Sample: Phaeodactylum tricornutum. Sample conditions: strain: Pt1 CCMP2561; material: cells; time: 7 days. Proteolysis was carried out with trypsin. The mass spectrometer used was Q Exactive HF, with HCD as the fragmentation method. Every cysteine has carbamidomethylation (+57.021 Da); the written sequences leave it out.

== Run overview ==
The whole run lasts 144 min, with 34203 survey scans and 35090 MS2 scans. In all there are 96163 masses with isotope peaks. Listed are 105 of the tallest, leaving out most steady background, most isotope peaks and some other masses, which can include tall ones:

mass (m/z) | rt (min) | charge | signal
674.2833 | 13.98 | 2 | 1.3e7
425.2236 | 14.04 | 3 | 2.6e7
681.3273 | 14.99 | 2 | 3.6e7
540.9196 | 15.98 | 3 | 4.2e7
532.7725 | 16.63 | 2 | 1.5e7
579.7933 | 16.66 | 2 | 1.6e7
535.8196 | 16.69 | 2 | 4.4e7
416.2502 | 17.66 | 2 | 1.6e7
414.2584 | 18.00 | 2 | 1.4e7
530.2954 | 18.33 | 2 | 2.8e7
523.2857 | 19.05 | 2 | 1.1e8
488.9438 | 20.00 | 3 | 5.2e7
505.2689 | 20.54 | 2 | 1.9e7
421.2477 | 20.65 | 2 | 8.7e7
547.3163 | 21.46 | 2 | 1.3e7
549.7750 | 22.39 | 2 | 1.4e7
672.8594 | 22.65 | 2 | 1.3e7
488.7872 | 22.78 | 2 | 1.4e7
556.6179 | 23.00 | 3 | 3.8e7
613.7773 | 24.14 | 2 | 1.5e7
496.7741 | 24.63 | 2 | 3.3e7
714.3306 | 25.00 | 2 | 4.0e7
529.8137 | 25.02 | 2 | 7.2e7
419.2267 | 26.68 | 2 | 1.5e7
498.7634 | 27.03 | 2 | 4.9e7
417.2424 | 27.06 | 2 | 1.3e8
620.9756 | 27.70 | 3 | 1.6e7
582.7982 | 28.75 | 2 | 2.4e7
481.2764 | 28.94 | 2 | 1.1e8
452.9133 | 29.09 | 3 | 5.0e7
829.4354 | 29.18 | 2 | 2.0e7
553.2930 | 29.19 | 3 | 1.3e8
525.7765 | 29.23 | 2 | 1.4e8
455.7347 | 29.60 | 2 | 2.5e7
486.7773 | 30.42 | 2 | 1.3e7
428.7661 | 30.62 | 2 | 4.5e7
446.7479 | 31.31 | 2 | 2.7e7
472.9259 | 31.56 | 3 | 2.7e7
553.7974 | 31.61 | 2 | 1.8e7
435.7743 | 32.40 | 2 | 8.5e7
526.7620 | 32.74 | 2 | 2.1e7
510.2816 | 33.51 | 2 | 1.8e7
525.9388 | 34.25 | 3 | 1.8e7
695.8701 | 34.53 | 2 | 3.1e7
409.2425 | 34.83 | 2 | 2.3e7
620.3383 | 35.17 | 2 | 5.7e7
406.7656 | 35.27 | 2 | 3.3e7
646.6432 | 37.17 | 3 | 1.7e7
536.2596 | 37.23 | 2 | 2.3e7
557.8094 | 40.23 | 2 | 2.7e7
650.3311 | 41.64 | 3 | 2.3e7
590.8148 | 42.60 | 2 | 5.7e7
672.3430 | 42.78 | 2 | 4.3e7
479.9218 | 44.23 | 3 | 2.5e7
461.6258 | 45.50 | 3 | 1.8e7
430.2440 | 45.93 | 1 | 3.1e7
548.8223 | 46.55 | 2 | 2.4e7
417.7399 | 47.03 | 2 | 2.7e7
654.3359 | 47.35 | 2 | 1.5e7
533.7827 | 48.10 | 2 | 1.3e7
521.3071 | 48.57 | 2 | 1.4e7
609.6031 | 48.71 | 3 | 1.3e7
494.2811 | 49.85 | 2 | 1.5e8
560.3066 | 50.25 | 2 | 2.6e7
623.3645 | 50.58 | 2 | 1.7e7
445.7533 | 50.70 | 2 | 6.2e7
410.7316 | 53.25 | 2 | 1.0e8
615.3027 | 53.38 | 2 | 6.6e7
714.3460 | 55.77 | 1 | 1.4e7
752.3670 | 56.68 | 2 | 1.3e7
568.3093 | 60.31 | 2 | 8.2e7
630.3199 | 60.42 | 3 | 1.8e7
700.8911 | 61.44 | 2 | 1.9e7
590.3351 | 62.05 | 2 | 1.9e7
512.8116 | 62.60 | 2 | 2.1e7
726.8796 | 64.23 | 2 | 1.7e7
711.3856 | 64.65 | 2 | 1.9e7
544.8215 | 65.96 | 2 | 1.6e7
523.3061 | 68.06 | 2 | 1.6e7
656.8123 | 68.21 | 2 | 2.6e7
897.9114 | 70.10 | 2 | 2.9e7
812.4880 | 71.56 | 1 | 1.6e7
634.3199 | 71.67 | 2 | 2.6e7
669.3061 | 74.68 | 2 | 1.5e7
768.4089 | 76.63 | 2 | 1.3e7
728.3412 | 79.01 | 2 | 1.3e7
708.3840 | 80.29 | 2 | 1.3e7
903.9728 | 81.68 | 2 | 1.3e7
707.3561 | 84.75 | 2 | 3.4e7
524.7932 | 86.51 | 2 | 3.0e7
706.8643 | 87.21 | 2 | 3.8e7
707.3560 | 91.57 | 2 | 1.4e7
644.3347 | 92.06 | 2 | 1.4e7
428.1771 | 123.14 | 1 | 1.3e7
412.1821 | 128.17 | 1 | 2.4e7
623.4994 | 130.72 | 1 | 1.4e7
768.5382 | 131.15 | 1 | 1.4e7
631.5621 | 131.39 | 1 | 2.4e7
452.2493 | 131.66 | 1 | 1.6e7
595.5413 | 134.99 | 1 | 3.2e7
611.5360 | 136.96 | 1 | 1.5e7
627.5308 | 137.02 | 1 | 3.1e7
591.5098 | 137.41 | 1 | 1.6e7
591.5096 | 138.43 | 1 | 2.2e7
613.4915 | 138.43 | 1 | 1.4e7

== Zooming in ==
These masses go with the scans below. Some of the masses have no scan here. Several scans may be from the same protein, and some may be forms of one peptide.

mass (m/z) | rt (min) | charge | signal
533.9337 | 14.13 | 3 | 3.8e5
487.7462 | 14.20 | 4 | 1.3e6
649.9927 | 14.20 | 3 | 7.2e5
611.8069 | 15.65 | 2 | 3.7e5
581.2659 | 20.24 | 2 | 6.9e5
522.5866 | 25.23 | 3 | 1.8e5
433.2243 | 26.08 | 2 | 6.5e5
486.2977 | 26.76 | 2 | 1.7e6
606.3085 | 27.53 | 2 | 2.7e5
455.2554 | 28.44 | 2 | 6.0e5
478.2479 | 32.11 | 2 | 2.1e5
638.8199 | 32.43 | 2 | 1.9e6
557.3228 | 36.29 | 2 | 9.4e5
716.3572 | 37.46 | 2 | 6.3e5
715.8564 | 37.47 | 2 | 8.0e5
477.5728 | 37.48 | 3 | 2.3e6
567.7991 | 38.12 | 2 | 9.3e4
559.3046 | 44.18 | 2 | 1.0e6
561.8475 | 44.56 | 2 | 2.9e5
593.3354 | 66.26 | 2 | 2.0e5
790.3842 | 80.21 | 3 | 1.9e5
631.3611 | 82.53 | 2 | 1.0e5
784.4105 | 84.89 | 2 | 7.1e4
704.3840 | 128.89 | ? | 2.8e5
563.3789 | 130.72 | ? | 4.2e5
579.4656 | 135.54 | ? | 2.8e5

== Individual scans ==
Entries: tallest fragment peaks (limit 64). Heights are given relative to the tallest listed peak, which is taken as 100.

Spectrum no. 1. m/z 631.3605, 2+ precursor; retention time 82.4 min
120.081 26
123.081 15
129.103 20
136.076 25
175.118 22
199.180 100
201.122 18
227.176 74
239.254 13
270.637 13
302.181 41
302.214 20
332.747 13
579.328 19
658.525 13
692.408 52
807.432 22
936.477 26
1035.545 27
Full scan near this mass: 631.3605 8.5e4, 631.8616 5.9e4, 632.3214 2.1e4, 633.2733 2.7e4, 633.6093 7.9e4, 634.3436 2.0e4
Proposed sequence: LLVEDLYQIR [high]
What each peak is: 175.118 -> y1, 579.328 -> y4, 692.408 -> y5, 807.432 -> y6, 936.477 -> y7, 1035.545 -> y8, 227.176 -> b2, 199.180 -> a2, 136.076 -> Imm-Y

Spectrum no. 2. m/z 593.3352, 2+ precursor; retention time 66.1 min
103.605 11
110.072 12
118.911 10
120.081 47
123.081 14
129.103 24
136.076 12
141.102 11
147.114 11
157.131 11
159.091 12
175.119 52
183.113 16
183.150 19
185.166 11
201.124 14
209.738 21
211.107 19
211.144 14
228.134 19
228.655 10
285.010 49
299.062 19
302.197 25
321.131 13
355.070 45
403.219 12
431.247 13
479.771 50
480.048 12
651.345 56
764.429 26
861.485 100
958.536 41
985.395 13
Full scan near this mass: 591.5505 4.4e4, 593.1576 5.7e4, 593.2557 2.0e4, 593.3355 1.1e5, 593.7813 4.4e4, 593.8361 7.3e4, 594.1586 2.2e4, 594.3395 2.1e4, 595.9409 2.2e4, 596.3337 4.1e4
Proposed sequence: LNPPLTFVER [high]
What each peak is: 175.119 -> y1, 651.345 -> y5, 764.429 -> y6, 861.485 -> y7, 431.247 -> y7^2, 958.536 -> y8, 479.771 -> y8^2, 228.134 -> b2, 211.107 -> b2-NH3, 183.150 -> PL-CO internal, 211.144 -> PL internal, 120.081 -> Imm-F

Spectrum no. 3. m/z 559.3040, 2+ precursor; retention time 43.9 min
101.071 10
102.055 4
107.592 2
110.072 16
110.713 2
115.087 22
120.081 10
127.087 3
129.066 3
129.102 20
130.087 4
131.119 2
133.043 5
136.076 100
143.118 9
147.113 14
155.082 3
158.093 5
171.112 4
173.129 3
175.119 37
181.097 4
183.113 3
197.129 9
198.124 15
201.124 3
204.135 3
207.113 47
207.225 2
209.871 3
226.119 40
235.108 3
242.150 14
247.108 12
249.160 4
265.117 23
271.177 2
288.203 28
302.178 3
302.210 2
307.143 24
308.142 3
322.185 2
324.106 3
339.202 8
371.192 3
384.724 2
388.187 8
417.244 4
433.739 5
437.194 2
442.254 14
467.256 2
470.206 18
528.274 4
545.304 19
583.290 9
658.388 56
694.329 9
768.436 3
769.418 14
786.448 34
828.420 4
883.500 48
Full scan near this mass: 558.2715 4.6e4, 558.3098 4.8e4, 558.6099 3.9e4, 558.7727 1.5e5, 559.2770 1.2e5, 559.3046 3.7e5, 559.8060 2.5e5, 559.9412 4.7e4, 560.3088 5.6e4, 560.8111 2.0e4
Proposed sequence: AYPQLQELR [high]
What each peak is: 175.119 -> y1, 288.203 -> y2, 417.244 -> y3, 545.304 -> y4, 658.388 -> y5, 786.448 -> y6, 883.500 -> y7, 442.254 -> y7^2, 235.108 -> b2, 158.093 -> y1-NH3, 271.177 -> y2-NH3, 528.274 -> y4-NH3, 768.436 -> y6-H2O, 769.418 -> y6-NH3, 384.724 -> y6-H2O^2, 433.739 -> y7-NH3^2, 207.113 -> a2, 198.124 -> PQ-CO internal, 226.119 -> PQ internal, 242.150 -> QL internal, 339.202 -> PQL internal, 371.192 -> LQE internal, 101.071 -> Imm-Q, 102.055 -> Imm-E, 136.076 -> Imm-Y

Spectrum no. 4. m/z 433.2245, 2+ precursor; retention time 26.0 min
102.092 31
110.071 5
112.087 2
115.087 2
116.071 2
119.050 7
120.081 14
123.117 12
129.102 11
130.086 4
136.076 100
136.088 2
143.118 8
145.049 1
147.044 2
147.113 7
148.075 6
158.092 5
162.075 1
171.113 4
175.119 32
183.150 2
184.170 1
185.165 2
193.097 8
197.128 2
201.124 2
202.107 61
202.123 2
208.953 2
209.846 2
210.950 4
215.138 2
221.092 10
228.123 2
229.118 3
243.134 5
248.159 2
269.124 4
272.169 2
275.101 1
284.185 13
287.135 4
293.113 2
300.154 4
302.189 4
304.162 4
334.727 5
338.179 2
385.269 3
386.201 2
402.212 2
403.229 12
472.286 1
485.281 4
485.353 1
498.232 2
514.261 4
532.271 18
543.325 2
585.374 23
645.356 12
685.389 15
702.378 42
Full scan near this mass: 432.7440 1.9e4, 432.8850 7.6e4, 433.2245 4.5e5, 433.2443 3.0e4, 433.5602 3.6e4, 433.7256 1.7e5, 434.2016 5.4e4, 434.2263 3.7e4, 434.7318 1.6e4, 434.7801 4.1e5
Proposed sequence: YGLEVER [high]
What each peak is: 175.119 -> y1, 304.162 -> y2, 403.229 -> y3, 532.271 -> y4, 645.356 -> y5, 702.378 -> y6, 221.092 -> b2, 158.092 -> y1-NH3, 287.135 -> y2-NH3, 386.201 -> y3-NH3, 514.261 -> y4-H2O, 193.097 -> a2, 143.118 -> GL-CO internal, 171.113 -> GL internal, 201.124 -> EV-CO internal, 215.138 -> LE-CO internal, 229.118 -> EV internal, 243.134 -> LE internal, 300.154 -> GLE internal, 112.087 -> Imm-R-NH3, 136.076 -> Imm-Y

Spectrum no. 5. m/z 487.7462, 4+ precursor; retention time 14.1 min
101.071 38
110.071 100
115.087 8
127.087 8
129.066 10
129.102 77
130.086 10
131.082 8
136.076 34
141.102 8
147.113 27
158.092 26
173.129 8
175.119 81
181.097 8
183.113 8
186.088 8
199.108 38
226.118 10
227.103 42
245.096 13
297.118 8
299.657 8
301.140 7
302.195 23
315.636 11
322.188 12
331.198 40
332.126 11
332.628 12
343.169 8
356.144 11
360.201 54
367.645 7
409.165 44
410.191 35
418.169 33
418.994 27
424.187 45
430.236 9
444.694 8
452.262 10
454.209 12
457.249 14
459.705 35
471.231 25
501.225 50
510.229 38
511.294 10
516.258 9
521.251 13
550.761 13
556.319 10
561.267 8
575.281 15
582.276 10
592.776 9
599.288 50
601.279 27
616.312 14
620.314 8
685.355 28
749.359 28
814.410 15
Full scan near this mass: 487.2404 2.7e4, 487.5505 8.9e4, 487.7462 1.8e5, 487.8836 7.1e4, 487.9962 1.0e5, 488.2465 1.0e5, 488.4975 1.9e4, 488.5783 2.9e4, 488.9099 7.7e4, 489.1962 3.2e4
Proposed sequence: LAHDESGHATVTLQQGQR [fairly high]
What each peak is: 175.119 -> y1, 360.201 -> y3, 616.312 -> y5, 322.188 -> b3, 424.187 -> b8^2, 459.705 -> b9^2, 510.229 -> b10^2, 158.092 -> y1-NH3, 343.169 -> y3-NH3, 471.231 -> y4-NH3, 599.288 -> y5-NH3, 501.225 -> b10-H2O^2, 550.761 -> b11-H2O^2, 601.279 -> b12-H2O^2, 814.410 -> b16-H2O^2, 186.088 -> QG internal, 101.071 -> Imm-Q, 110.071 -> Imm-H

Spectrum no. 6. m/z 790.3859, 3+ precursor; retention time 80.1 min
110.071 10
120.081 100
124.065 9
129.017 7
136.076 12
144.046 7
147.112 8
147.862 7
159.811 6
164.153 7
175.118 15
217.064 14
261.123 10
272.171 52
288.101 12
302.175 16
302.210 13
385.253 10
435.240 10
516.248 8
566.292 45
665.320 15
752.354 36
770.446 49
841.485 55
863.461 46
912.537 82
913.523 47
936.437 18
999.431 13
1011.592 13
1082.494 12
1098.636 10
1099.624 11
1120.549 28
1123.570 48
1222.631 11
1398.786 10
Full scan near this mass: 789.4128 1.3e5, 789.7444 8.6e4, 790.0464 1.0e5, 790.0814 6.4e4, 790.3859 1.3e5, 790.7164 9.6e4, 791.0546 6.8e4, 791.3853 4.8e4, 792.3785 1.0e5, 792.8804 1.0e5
Proposed sequence: SLEVHPSLPYVFSSSDDM[+15.9949]TIK selected as M+1 [medium]
What each peak is: 147.112 -> y1, 999.431 -> y9, 566.292 -> b5, 863.461 -> b8, 1123.570 -> b10, 1222.631 -> b11, 1082.494 -> y10-CH4SO, 302.175 -> a3, 110.071 -> Imm-H, 120.081 -> Imm-F, 136.076 -> Imm-Y

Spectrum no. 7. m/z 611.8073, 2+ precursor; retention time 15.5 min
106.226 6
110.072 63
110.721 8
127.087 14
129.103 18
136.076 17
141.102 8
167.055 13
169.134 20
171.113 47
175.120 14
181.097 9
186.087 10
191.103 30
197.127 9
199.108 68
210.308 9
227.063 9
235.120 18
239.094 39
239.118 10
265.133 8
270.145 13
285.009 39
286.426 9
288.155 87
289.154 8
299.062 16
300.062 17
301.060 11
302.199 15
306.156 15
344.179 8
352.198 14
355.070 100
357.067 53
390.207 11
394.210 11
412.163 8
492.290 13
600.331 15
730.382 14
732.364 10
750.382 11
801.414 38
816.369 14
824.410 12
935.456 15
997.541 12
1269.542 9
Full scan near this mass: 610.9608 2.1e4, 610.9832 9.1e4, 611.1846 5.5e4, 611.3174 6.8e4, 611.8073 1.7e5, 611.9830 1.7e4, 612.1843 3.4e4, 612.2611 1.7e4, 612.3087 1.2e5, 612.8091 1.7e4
Proposed sequence: APHTITEGQPTA [fairly high]
What each peak is: 191.103 -> y2, 288.155 -> y3, 306.156 -> b3, 750.382 -> b7, 935.456 -> b9, 270.145 -> y3-H2O, 732.364 -> b7-H2O, 141.102 -> a2, 344.179 -> ITE internal, 352.198 -> HTI internal, 110.072 -> Imm-H

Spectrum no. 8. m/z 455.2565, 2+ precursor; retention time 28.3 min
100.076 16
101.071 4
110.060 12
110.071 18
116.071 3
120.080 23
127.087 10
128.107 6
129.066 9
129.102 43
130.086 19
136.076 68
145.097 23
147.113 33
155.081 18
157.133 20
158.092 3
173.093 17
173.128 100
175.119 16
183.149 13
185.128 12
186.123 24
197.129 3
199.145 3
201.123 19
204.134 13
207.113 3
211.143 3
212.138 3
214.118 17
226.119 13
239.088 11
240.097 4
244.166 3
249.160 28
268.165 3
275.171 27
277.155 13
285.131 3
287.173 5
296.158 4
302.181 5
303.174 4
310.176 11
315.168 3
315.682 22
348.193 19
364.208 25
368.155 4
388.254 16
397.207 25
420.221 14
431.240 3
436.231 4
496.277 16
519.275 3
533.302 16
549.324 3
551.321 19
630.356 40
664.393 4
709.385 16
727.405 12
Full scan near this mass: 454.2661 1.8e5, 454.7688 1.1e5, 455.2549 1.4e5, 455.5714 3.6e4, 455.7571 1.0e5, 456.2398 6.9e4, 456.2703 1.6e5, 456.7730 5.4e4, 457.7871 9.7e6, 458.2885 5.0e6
Proposed sequence: SLNVVSYK [high]
What each peak is: 147.113 -> y1, 310.176 -> y2, 397.207 -> y3, 496.277 -> y4, 709.385 -> y6, 201.123 -> b2, 315.168 -> b3, 129.102 -> y1-H2O, 130.086 -> y1-NH3, 173.128 -> a2, 287.173 -> a3, 136.076 -> Imm-Y

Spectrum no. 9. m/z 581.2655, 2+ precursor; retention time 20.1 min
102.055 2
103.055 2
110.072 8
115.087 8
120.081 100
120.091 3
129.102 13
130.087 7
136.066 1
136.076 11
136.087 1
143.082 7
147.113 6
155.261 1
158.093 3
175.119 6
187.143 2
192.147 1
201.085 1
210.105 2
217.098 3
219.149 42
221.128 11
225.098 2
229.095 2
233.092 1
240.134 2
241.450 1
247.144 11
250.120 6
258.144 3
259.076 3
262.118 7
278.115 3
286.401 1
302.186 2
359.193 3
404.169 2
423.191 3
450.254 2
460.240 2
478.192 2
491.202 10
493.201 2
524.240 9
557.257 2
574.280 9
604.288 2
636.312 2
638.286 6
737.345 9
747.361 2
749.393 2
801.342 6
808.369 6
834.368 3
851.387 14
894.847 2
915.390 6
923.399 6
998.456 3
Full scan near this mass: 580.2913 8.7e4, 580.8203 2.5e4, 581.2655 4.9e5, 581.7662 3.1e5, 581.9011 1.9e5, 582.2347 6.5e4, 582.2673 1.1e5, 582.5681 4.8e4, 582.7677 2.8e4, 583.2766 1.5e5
Proposed sequence: VFNYNTM[+15.9949]EK [high]
What each peak is: 147.113 -> y1, 423.191 -> y3, 801.342 -> y6, 915.390 -> y7, 247.144 -> b2, 524.240 -> b4, 638.286 -> b5, 129.102 -> y1-H2O, 130.087 -> y1-NH3, 258.144 -> y2-H2O, 359.193 -> y3-CH4SO, 460.240 -> y4-CH4SO, 574.280 -> y5-CH4SO, 737.345 -> y6-CH4SO, 851.387 -> y7-CH4SO, 998.456 -> y8-CH4SO, 219.149 -> a2, 250.120 -> NY-CO internal, 262.118 -> FN internal, 278.115 -> NY internal, 493.201 -> NYNT internal, 102.055 -> Imm-E, 120.081 -> Imm-F, 136.076 -> Imm-Y

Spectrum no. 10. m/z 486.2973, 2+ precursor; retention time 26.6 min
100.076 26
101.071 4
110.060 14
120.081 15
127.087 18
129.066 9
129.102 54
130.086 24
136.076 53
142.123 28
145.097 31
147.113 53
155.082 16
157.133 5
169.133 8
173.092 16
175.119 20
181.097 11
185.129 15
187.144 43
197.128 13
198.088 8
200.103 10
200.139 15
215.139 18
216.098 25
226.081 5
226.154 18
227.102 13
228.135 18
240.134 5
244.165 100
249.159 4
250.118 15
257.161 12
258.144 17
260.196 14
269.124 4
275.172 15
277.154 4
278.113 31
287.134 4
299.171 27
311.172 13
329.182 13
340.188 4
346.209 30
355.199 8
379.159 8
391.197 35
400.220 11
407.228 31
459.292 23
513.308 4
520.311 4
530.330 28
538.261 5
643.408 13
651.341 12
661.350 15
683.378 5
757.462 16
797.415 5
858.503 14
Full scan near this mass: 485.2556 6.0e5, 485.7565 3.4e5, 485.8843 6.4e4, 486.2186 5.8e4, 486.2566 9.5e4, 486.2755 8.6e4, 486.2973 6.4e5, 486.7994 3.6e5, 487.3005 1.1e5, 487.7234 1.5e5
Proposed sequence: ITNLALAQK [high]
What each peak is: 147.113 -> y1, 275.172 -> y2, 346.209 -> y3, 459.292 -> y4, 530.330 -> y5, 643.408 -> y6, 757.462 -> y7, 858.503 -> y8, 215.139 -> b2, 329.182 -> b3, 513.308 -> b5, 129.102 -> y1-H2O, 130.086 -> y1-NH3, 257.161 -> y2-H2O, 258.144 -> y2-NH3, 197.128 -> b2-H2O, 311.172 -> b3-H2O, 187.144 -> a2, 299.171 -> NLA internal, 400.220 -> TNLA internal, 101.071 -> Imm-Q
Apparently also in the isolation window: ATNYLYPK, 2+, precursor 485.26. Ions: 173.092 -> b2, 244.165 -> y2, 287.134 -> b3, 407.228 -> y3, 520.311 -> y4, 683.378 -> y5, 797.415 -> y6

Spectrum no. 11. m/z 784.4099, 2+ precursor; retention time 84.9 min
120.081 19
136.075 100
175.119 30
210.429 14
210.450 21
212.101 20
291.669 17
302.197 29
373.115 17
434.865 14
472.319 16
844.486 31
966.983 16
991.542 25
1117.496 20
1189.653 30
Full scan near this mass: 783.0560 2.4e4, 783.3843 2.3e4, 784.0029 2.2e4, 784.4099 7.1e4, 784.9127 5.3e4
Proposed sequence: YTNPTFGSLDLAIR [fairly high]
What each peak is: 175.119 -> y1, 472.319 -> y4, 844.486 -> y8, 991.542 -> y9, 1189.653 -> y11, 212.101 -> NP internal, 120.081 -> Imm-F, 136.075 -> Imm-Y

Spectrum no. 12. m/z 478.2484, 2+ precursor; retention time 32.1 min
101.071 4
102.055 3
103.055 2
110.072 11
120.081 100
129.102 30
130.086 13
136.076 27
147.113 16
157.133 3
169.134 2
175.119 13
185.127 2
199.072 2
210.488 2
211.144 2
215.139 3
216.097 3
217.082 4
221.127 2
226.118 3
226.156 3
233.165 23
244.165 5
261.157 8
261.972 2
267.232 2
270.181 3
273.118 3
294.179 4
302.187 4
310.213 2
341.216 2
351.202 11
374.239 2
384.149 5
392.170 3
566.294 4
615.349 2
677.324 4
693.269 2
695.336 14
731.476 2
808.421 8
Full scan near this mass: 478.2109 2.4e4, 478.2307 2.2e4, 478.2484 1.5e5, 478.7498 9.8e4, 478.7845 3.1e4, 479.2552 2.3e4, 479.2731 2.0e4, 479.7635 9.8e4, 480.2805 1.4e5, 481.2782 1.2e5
Proposed sequence: FLESQGFK [high]
What each peak is: 147.113 -> y1, 294.179 -> y2, 351.202 -> y3, 566.294 -> y5, 695.336 -> y6, 808.421 -> y7, 261.157 -> b2, 129.102 -> y1-H2O, 130.086 -> y1-NH3, 677.324 -> y6-H2O, 233.165 -> a2, 199.072 -> ES-H2O internal, 216.097 -> SQ internal, 217.082 -> ES internal, 273.118 -> SQG internal, 101.071 -> Imm-Q, 102.055 -> Imm-E, 120.081 -> Imm-F

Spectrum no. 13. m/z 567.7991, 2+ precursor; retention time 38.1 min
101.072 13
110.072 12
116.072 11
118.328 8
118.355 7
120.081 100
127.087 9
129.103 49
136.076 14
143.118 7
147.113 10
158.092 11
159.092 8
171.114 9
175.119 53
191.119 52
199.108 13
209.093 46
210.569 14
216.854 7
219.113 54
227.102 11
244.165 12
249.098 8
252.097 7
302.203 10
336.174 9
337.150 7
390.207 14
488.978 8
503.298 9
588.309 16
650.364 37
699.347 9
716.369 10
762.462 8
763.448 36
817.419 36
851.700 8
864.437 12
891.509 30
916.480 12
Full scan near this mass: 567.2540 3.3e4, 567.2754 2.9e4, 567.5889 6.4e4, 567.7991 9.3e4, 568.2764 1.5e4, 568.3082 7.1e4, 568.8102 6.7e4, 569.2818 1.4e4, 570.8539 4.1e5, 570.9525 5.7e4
Proposed sequence: AFVTQALNDR [high]
What each peak is: 175.119 -> y1, 588.309 -> y5, 716.369 -> y6, 817.419 -> y7, 916.480 -> y8, 219.113 -> b2, 158.092 -> y1-NH3, 699.347 -> y6-NH3, 191.119 -> a2, 101.072 -> Imm-Q, 120.081 -> Imm-F

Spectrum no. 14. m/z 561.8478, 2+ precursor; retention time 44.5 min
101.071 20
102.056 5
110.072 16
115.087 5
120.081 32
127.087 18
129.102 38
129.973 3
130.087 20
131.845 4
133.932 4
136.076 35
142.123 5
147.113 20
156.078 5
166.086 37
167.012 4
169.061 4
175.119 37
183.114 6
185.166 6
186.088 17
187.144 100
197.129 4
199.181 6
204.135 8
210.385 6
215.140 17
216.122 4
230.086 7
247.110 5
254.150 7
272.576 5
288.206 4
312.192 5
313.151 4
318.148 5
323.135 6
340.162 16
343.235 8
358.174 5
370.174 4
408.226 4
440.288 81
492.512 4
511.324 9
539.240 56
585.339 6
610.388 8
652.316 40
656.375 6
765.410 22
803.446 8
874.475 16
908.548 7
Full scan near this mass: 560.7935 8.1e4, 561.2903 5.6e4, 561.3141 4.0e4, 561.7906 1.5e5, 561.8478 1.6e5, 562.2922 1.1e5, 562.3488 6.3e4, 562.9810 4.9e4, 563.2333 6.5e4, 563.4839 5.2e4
Proposed sequence: TIGQIVAPPVK [high]
What each peak is: 147.113 -> y1, 343.235 -> y3, 440.288 -> y4, 511.324 -> y5, 610.388 -> y6, 908.548 -> y9, 215.140 -> b2, 129.102 -> y1-H2O, 130.087 -> y1-NH3, 197.129 -> b2-H2O, 254.150 -> b3-H2O, 187.144 -> a2, 101.071 -> Imm-Q

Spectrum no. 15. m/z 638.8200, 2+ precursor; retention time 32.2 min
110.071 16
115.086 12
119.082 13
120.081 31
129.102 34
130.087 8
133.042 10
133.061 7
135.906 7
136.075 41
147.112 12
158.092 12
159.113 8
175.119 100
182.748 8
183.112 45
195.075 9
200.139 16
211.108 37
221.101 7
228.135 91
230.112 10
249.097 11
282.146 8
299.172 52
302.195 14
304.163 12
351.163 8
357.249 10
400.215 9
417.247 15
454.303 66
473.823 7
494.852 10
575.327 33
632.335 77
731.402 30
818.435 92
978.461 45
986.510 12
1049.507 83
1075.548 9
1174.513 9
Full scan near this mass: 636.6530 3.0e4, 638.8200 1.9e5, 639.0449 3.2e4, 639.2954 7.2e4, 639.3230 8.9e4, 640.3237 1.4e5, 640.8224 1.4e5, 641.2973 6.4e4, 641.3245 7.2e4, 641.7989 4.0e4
Proposed sequence: LNACSVSQLER [high]
What each peak is: 175.119 -> y1, 304.163 -> y2, 417.247 -> y3, 632.335 -> y5, 731.402 -> y6, 818.435 -> y7, 978.461 -> y8, 1049.507 -> y9, 228.135 -> b2, 299.172 -> b3, 158.092 -> y1-NH3, 400.215 -> y3-NH3, 211.108 -> b2-NH3, 282.146 -> b3-NH3, 200.139 -> a2, 133.042 -> Imm-C(cam)

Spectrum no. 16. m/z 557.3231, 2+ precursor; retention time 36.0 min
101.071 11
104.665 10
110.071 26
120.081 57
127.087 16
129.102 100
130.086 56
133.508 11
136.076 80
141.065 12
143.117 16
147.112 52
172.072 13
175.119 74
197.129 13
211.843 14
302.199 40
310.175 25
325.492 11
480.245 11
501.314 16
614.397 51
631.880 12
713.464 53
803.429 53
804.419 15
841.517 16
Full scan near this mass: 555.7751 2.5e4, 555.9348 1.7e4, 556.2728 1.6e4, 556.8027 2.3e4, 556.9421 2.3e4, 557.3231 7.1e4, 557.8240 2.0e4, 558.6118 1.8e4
Proposed sequence: GNTQVLINVR [high]
What each peak is: 175.119 -> y1, 501.314 -> y4, 614.397 -> y5, 713.464 -> y6, 841.517 -> y7, 172.072 -> b2, 101.071 -> Imm-Q

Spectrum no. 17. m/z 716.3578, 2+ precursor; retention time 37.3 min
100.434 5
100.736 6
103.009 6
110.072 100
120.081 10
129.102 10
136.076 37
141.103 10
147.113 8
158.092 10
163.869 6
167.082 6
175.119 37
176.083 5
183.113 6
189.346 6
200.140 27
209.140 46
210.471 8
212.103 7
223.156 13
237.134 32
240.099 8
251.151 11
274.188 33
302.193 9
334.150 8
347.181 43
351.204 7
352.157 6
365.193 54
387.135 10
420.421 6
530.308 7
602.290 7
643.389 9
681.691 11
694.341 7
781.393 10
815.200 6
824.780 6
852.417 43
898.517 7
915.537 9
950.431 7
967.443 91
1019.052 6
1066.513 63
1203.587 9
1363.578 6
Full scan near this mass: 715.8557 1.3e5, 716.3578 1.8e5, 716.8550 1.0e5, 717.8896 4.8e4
Proposed sequence: NIHVDASSGFEVR selected as M+1 [high]
What each peak is: 175.119 -> y1, 274.188 -> y2, 694.341 -> y6, 781.393 -> y7, 852.417 -> y8, 967.443 -> y9, 1066.513 -> y10, 1203.587 -> y11, 602.290 -> y11^2, 365.193 -> b3, 158.092 -> y1-NH3, 950.431 -> y9-NH3, 347.181 -> b3-H2O, 200.140 -> a2, 209.140 -> HV-CO internal, 223.156 -> IH-CO internal, 237.134 -> HV internal, 251.151 -> IH internal, 110.072 -> Imm-H, 120.081 -> Imm-F

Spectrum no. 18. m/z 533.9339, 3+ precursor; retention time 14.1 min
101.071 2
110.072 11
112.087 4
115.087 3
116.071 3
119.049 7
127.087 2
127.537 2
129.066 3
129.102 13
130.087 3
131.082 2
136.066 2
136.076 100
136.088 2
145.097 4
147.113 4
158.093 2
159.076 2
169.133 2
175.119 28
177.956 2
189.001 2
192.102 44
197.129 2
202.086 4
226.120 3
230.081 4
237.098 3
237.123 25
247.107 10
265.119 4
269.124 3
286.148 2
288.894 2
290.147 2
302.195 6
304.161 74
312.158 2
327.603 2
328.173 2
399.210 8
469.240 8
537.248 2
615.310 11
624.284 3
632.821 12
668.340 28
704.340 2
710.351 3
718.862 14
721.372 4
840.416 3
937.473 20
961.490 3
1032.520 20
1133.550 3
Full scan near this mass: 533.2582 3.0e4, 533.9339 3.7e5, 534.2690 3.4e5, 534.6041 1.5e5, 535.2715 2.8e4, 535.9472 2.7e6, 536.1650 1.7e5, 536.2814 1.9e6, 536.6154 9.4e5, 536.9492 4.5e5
Proposed sequence: YTAGNRPPQPVDER [high]
What each peak is: 175.119 -> y1, 304.161 -> y2, 615.310 -> y5, 840.416 -> y7, 937.473 -> y8, 469.240 -> y8^2, 632.821 -> y11^2, 668.340 -> y12^2, 718.862 -> y13^2, 265.119 -> b2, 158.093 -> y1-NH3, 286.148 -> y2-H2O, 710.351 -> y13-NH3^2, 247.107 -> b2-H2O, 704.340 -> b13-H2O^2, 237.123 -> a2, 129.066 -> AG internal, 169.133 -> PV-CO internal, 197.129 -> PV internal, 226.120 -> PQ internal, 312.158 -> PVD internal, 328.173 -> GNR internal, 399.210 -> AGNR internal, 101.071 -> Imm-Q, 112.087 -> Imm-R-NH3, 136.076 -> Imm-Y

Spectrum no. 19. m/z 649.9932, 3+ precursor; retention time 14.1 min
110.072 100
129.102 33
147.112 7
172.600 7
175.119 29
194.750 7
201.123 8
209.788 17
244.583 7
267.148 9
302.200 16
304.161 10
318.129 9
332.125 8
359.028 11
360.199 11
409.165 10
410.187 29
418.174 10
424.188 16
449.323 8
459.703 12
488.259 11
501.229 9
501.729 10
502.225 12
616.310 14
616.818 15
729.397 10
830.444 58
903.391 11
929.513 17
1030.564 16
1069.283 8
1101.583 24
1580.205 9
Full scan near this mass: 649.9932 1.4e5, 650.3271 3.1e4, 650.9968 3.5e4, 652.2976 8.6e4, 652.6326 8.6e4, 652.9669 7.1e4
The same neutral mass as scan 5, in a different charge state and at about the same time. The peaks in common include scan 5's b8^2, b9^2, y1, y3 and y5.
Proposed sequence: LAHDESGHATVTLQQGQR [high]
What each peak is: 175.119 -> y1, 360.199 -> y3, 488.259 -> y4, 616.310 -> y5, 729.397 -> y6, 830.444 -> y7, 929.513 -> y8, 1030.564 -> y9, 1101.583 -> y10, 424.188 -> b8^2, 459.703 -> b9^2, 501.229 -> b10-H2O^2, 201.123 -> TV internal, 110.072 -> Imm-H, 501.729 -> b10-H2O^2 13C

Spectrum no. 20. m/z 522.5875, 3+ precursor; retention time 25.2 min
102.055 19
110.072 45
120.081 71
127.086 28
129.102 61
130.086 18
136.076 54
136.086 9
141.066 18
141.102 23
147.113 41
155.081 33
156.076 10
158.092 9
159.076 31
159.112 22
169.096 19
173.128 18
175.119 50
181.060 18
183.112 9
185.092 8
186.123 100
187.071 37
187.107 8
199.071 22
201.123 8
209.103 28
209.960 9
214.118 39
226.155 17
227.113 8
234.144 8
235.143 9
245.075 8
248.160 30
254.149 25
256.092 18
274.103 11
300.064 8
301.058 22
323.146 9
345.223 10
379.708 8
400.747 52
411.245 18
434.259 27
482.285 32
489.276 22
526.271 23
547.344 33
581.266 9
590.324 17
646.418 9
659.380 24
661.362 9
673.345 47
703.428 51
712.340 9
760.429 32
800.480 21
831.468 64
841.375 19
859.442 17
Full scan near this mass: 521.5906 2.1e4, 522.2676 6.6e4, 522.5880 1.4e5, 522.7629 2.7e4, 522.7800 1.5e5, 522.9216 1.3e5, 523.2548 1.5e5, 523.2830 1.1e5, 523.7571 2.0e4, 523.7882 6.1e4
Proposed sequence: AHNVGVFEDDHGLR [high]
What each peak is: 175.119 -> y1, 345.223 -> y3, 482.285 -> y4, 712.340 -> y6, 841.375 -> y7, 209.103 -> b2, 323.146 -> b3, 158.092 -> y1-NH3, 102.055 -> Imm-E, 110.072 -> Imm-H, 120.081 -> Imm-F
Apparently also in the isolation window: GESVFDVHR, 2+, precursor 523.26. Ions: 187.071 -> b2, 274.103 -> b3, 411.245 -> y3, 526.271 -> y4, 673.345 -> y5, 859.442 -> y7

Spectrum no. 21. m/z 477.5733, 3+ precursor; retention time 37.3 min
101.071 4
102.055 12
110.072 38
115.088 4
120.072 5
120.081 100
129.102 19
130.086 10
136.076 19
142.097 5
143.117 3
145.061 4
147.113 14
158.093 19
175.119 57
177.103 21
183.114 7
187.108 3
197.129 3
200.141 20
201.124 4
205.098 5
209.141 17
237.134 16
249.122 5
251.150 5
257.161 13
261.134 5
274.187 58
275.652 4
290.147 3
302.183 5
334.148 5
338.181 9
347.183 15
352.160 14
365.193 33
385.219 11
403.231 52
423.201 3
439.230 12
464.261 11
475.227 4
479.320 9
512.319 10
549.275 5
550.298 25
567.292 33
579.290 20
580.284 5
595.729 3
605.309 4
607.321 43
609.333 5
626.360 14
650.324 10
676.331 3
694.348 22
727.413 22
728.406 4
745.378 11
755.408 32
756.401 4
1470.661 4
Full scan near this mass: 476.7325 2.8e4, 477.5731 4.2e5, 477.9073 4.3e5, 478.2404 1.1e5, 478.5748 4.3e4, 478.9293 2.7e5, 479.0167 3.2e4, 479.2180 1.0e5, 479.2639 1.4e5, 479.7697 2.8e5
Proposed sequence: NIHVDASSGFEVR [high]
What each peak is: 175.119 -> y1, 274.187 -> y2, 403.231 -> y3, 550.298 -> y4, 275.652 -> y4^2, 607.321 -> y5, 694.348 -> y6, 365.193 -> b3, 464.261 -> b4, 579.290 -> b5, 290.147 -> b5^2, 650.324 -> b6, 158.093 -> y1-NH3, 257.161 -> y2-NH3, 385.219 -> y3-H2O, 475.227 -> y9-H2O^2, 347.183 -> b3-H2O, 200.141 -> a2, 145.061 -> SG internal, 177.103 -> GF-CO internal, 205.098 -> GF internal, 209.141 -> HV-CO internal, 237.134 -> HV internal, 251.150 -> IH internal, 352.160 -> HVD internal, 423.201 -> HVDA internal, 102.055 -> Imm-E, 110.072 -> Imm-H, 120.081 -> Imm-F

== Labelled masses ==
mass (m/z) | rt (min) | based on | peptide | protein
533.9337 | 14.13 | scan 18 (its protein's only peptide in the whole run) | YTAGNRPPQPVDER | PX domain-containing protein (B7FZQ4) (rests on one peptide)
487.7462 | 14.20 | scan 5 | LAHDESGHATVTLQQGQR | PK6
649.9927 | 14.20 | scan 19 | LAHDESGHATVTLQQGQR | PK6
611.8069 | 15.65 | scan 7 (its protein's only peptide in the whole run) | APHTITEGQPTA | Uncharacterized protein (B7G5J6) (rests on one peptide)
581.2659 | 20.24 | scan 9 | VFNYNTM[+15.9949]EK | COPbeta2
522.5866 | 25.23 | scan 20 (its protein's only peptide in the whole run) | AHNVGVFEDDHGLR | Uncharacterized protein (B7FZ90) (rests on one peptide)
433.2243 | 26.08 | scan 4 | YGLEVER | Orn/DAP/Arg decarboxylase 2 N-terminal domain-containing protein (A0A8J9TAG8)
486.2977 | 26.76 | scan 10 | ITNLALAQK | PK6
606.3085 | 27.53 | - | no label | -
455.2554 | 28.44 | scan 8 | SLNVVSYK | COPbeta2
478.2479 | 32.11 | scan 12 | FLESQGFK | COPbeta2
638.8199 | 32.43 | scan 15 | LNACSVSQLER | Orn/DAP/Arg decarboxylase 2 N-terminal domain-containing protein (A0A8J9TAG8)
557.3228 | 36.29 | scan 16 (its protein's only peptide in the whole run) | GNTQVLINVR | Small nuclear ribonucleoprotein Sm D2 (B5Y4X5) (rests on one peptide)
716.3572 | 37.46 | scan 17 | NIHVDASSGFEVR selected as M+1 | Orn/DAP/Arg decarboxylase 2 N-terminal domain-containing protein (A0A8J9TAG8)
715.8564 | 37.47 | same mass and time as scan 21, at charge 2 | NIHVDASSGFEVR | Orn/DAP/Arg decarboxylase 2 N-terminal domain-containing protein (A0A8J9TAG8)
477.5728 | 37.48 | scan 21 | NIHVDASSGFEVR | Orn/DAP/Arg decarboxylase 2 N-terminal domain-containing protein (A0A8J9TAG8)
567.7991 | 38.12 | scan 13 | AFVTQALNDR | DNA replication complex GINS protein PSF2 N-terminal domain-containing protein (A0A8J9X607)
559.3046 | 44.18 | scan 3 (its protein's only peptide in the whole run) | AYPQLQELR | Uncharacterized protein (A0A8J9X6Z0) (rests on one peptide)
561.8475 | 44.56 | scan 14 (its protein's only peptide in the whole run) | TIGQIVAPPVK | Aminomethyltransferase folate-binding domain-containing protein (A0A8J9T8A0) (rests on one peptide)
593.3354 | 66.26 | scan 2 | LNPPLTFVER | RRM domain-containing protein (B7FPE9)
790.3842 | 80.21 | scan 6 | SLEVHPSLPYVFSSSDDM[+15.9949]TIK selected as M+1 (uncertain) | COPbeta2, if the peptide is right
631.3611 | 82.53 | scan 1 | LLVEDLYQIR | DNA replication complex GINS protein PSF2 N-terminal domain-containing protein (A0A8J9X607)
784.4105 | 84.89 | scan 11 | YTNPTFGSLDLAIR | RRM domain-containing protein (B7FPE9)
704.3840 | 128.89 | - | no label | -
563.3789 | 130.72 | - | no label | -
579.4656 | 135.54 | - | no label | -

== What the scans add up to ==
- Scans 1 and 13: 2 peptides of DNA replication complex GINS protein PSF2 N-terminal domain-containing protein (PTTT1_LOCUS34672, A0A8J9X607). These scans cover residues 134-143 and 183-192 of its 235 residues.
- Scans 2 and 11: 2 peptides of RRM domain-containing protein (PHATRDRAFT_42754, B7FPE9). These scans cover residues 384-393 and 763-776 of its 848 residues.
- Scans 4, 15, 17 and 21: 3 peptides of Orn/DAP/Arg decarboxylase 2 N-terminal domain-containing protein (PTTT1_LOCUS40689, A0A8J9TAG8). These scans cover residues 112-124, 157-167 and 230-236 of its 481 residues.
- Scans 5, 10 and 19: 2 peptides of Pyruvate kinase (PK6, B7GBB9). These scans cover residues 102-110 and 140-157 of its 556 residues.
- Scans 8, 9 and 12: 3 peptides of Coatomer subunit beta' (COPbeta2, B7FZS9). These scans cover residues 83-91, 591-598 and 636-643 of its 962 residues. Scan 6 may belong here too.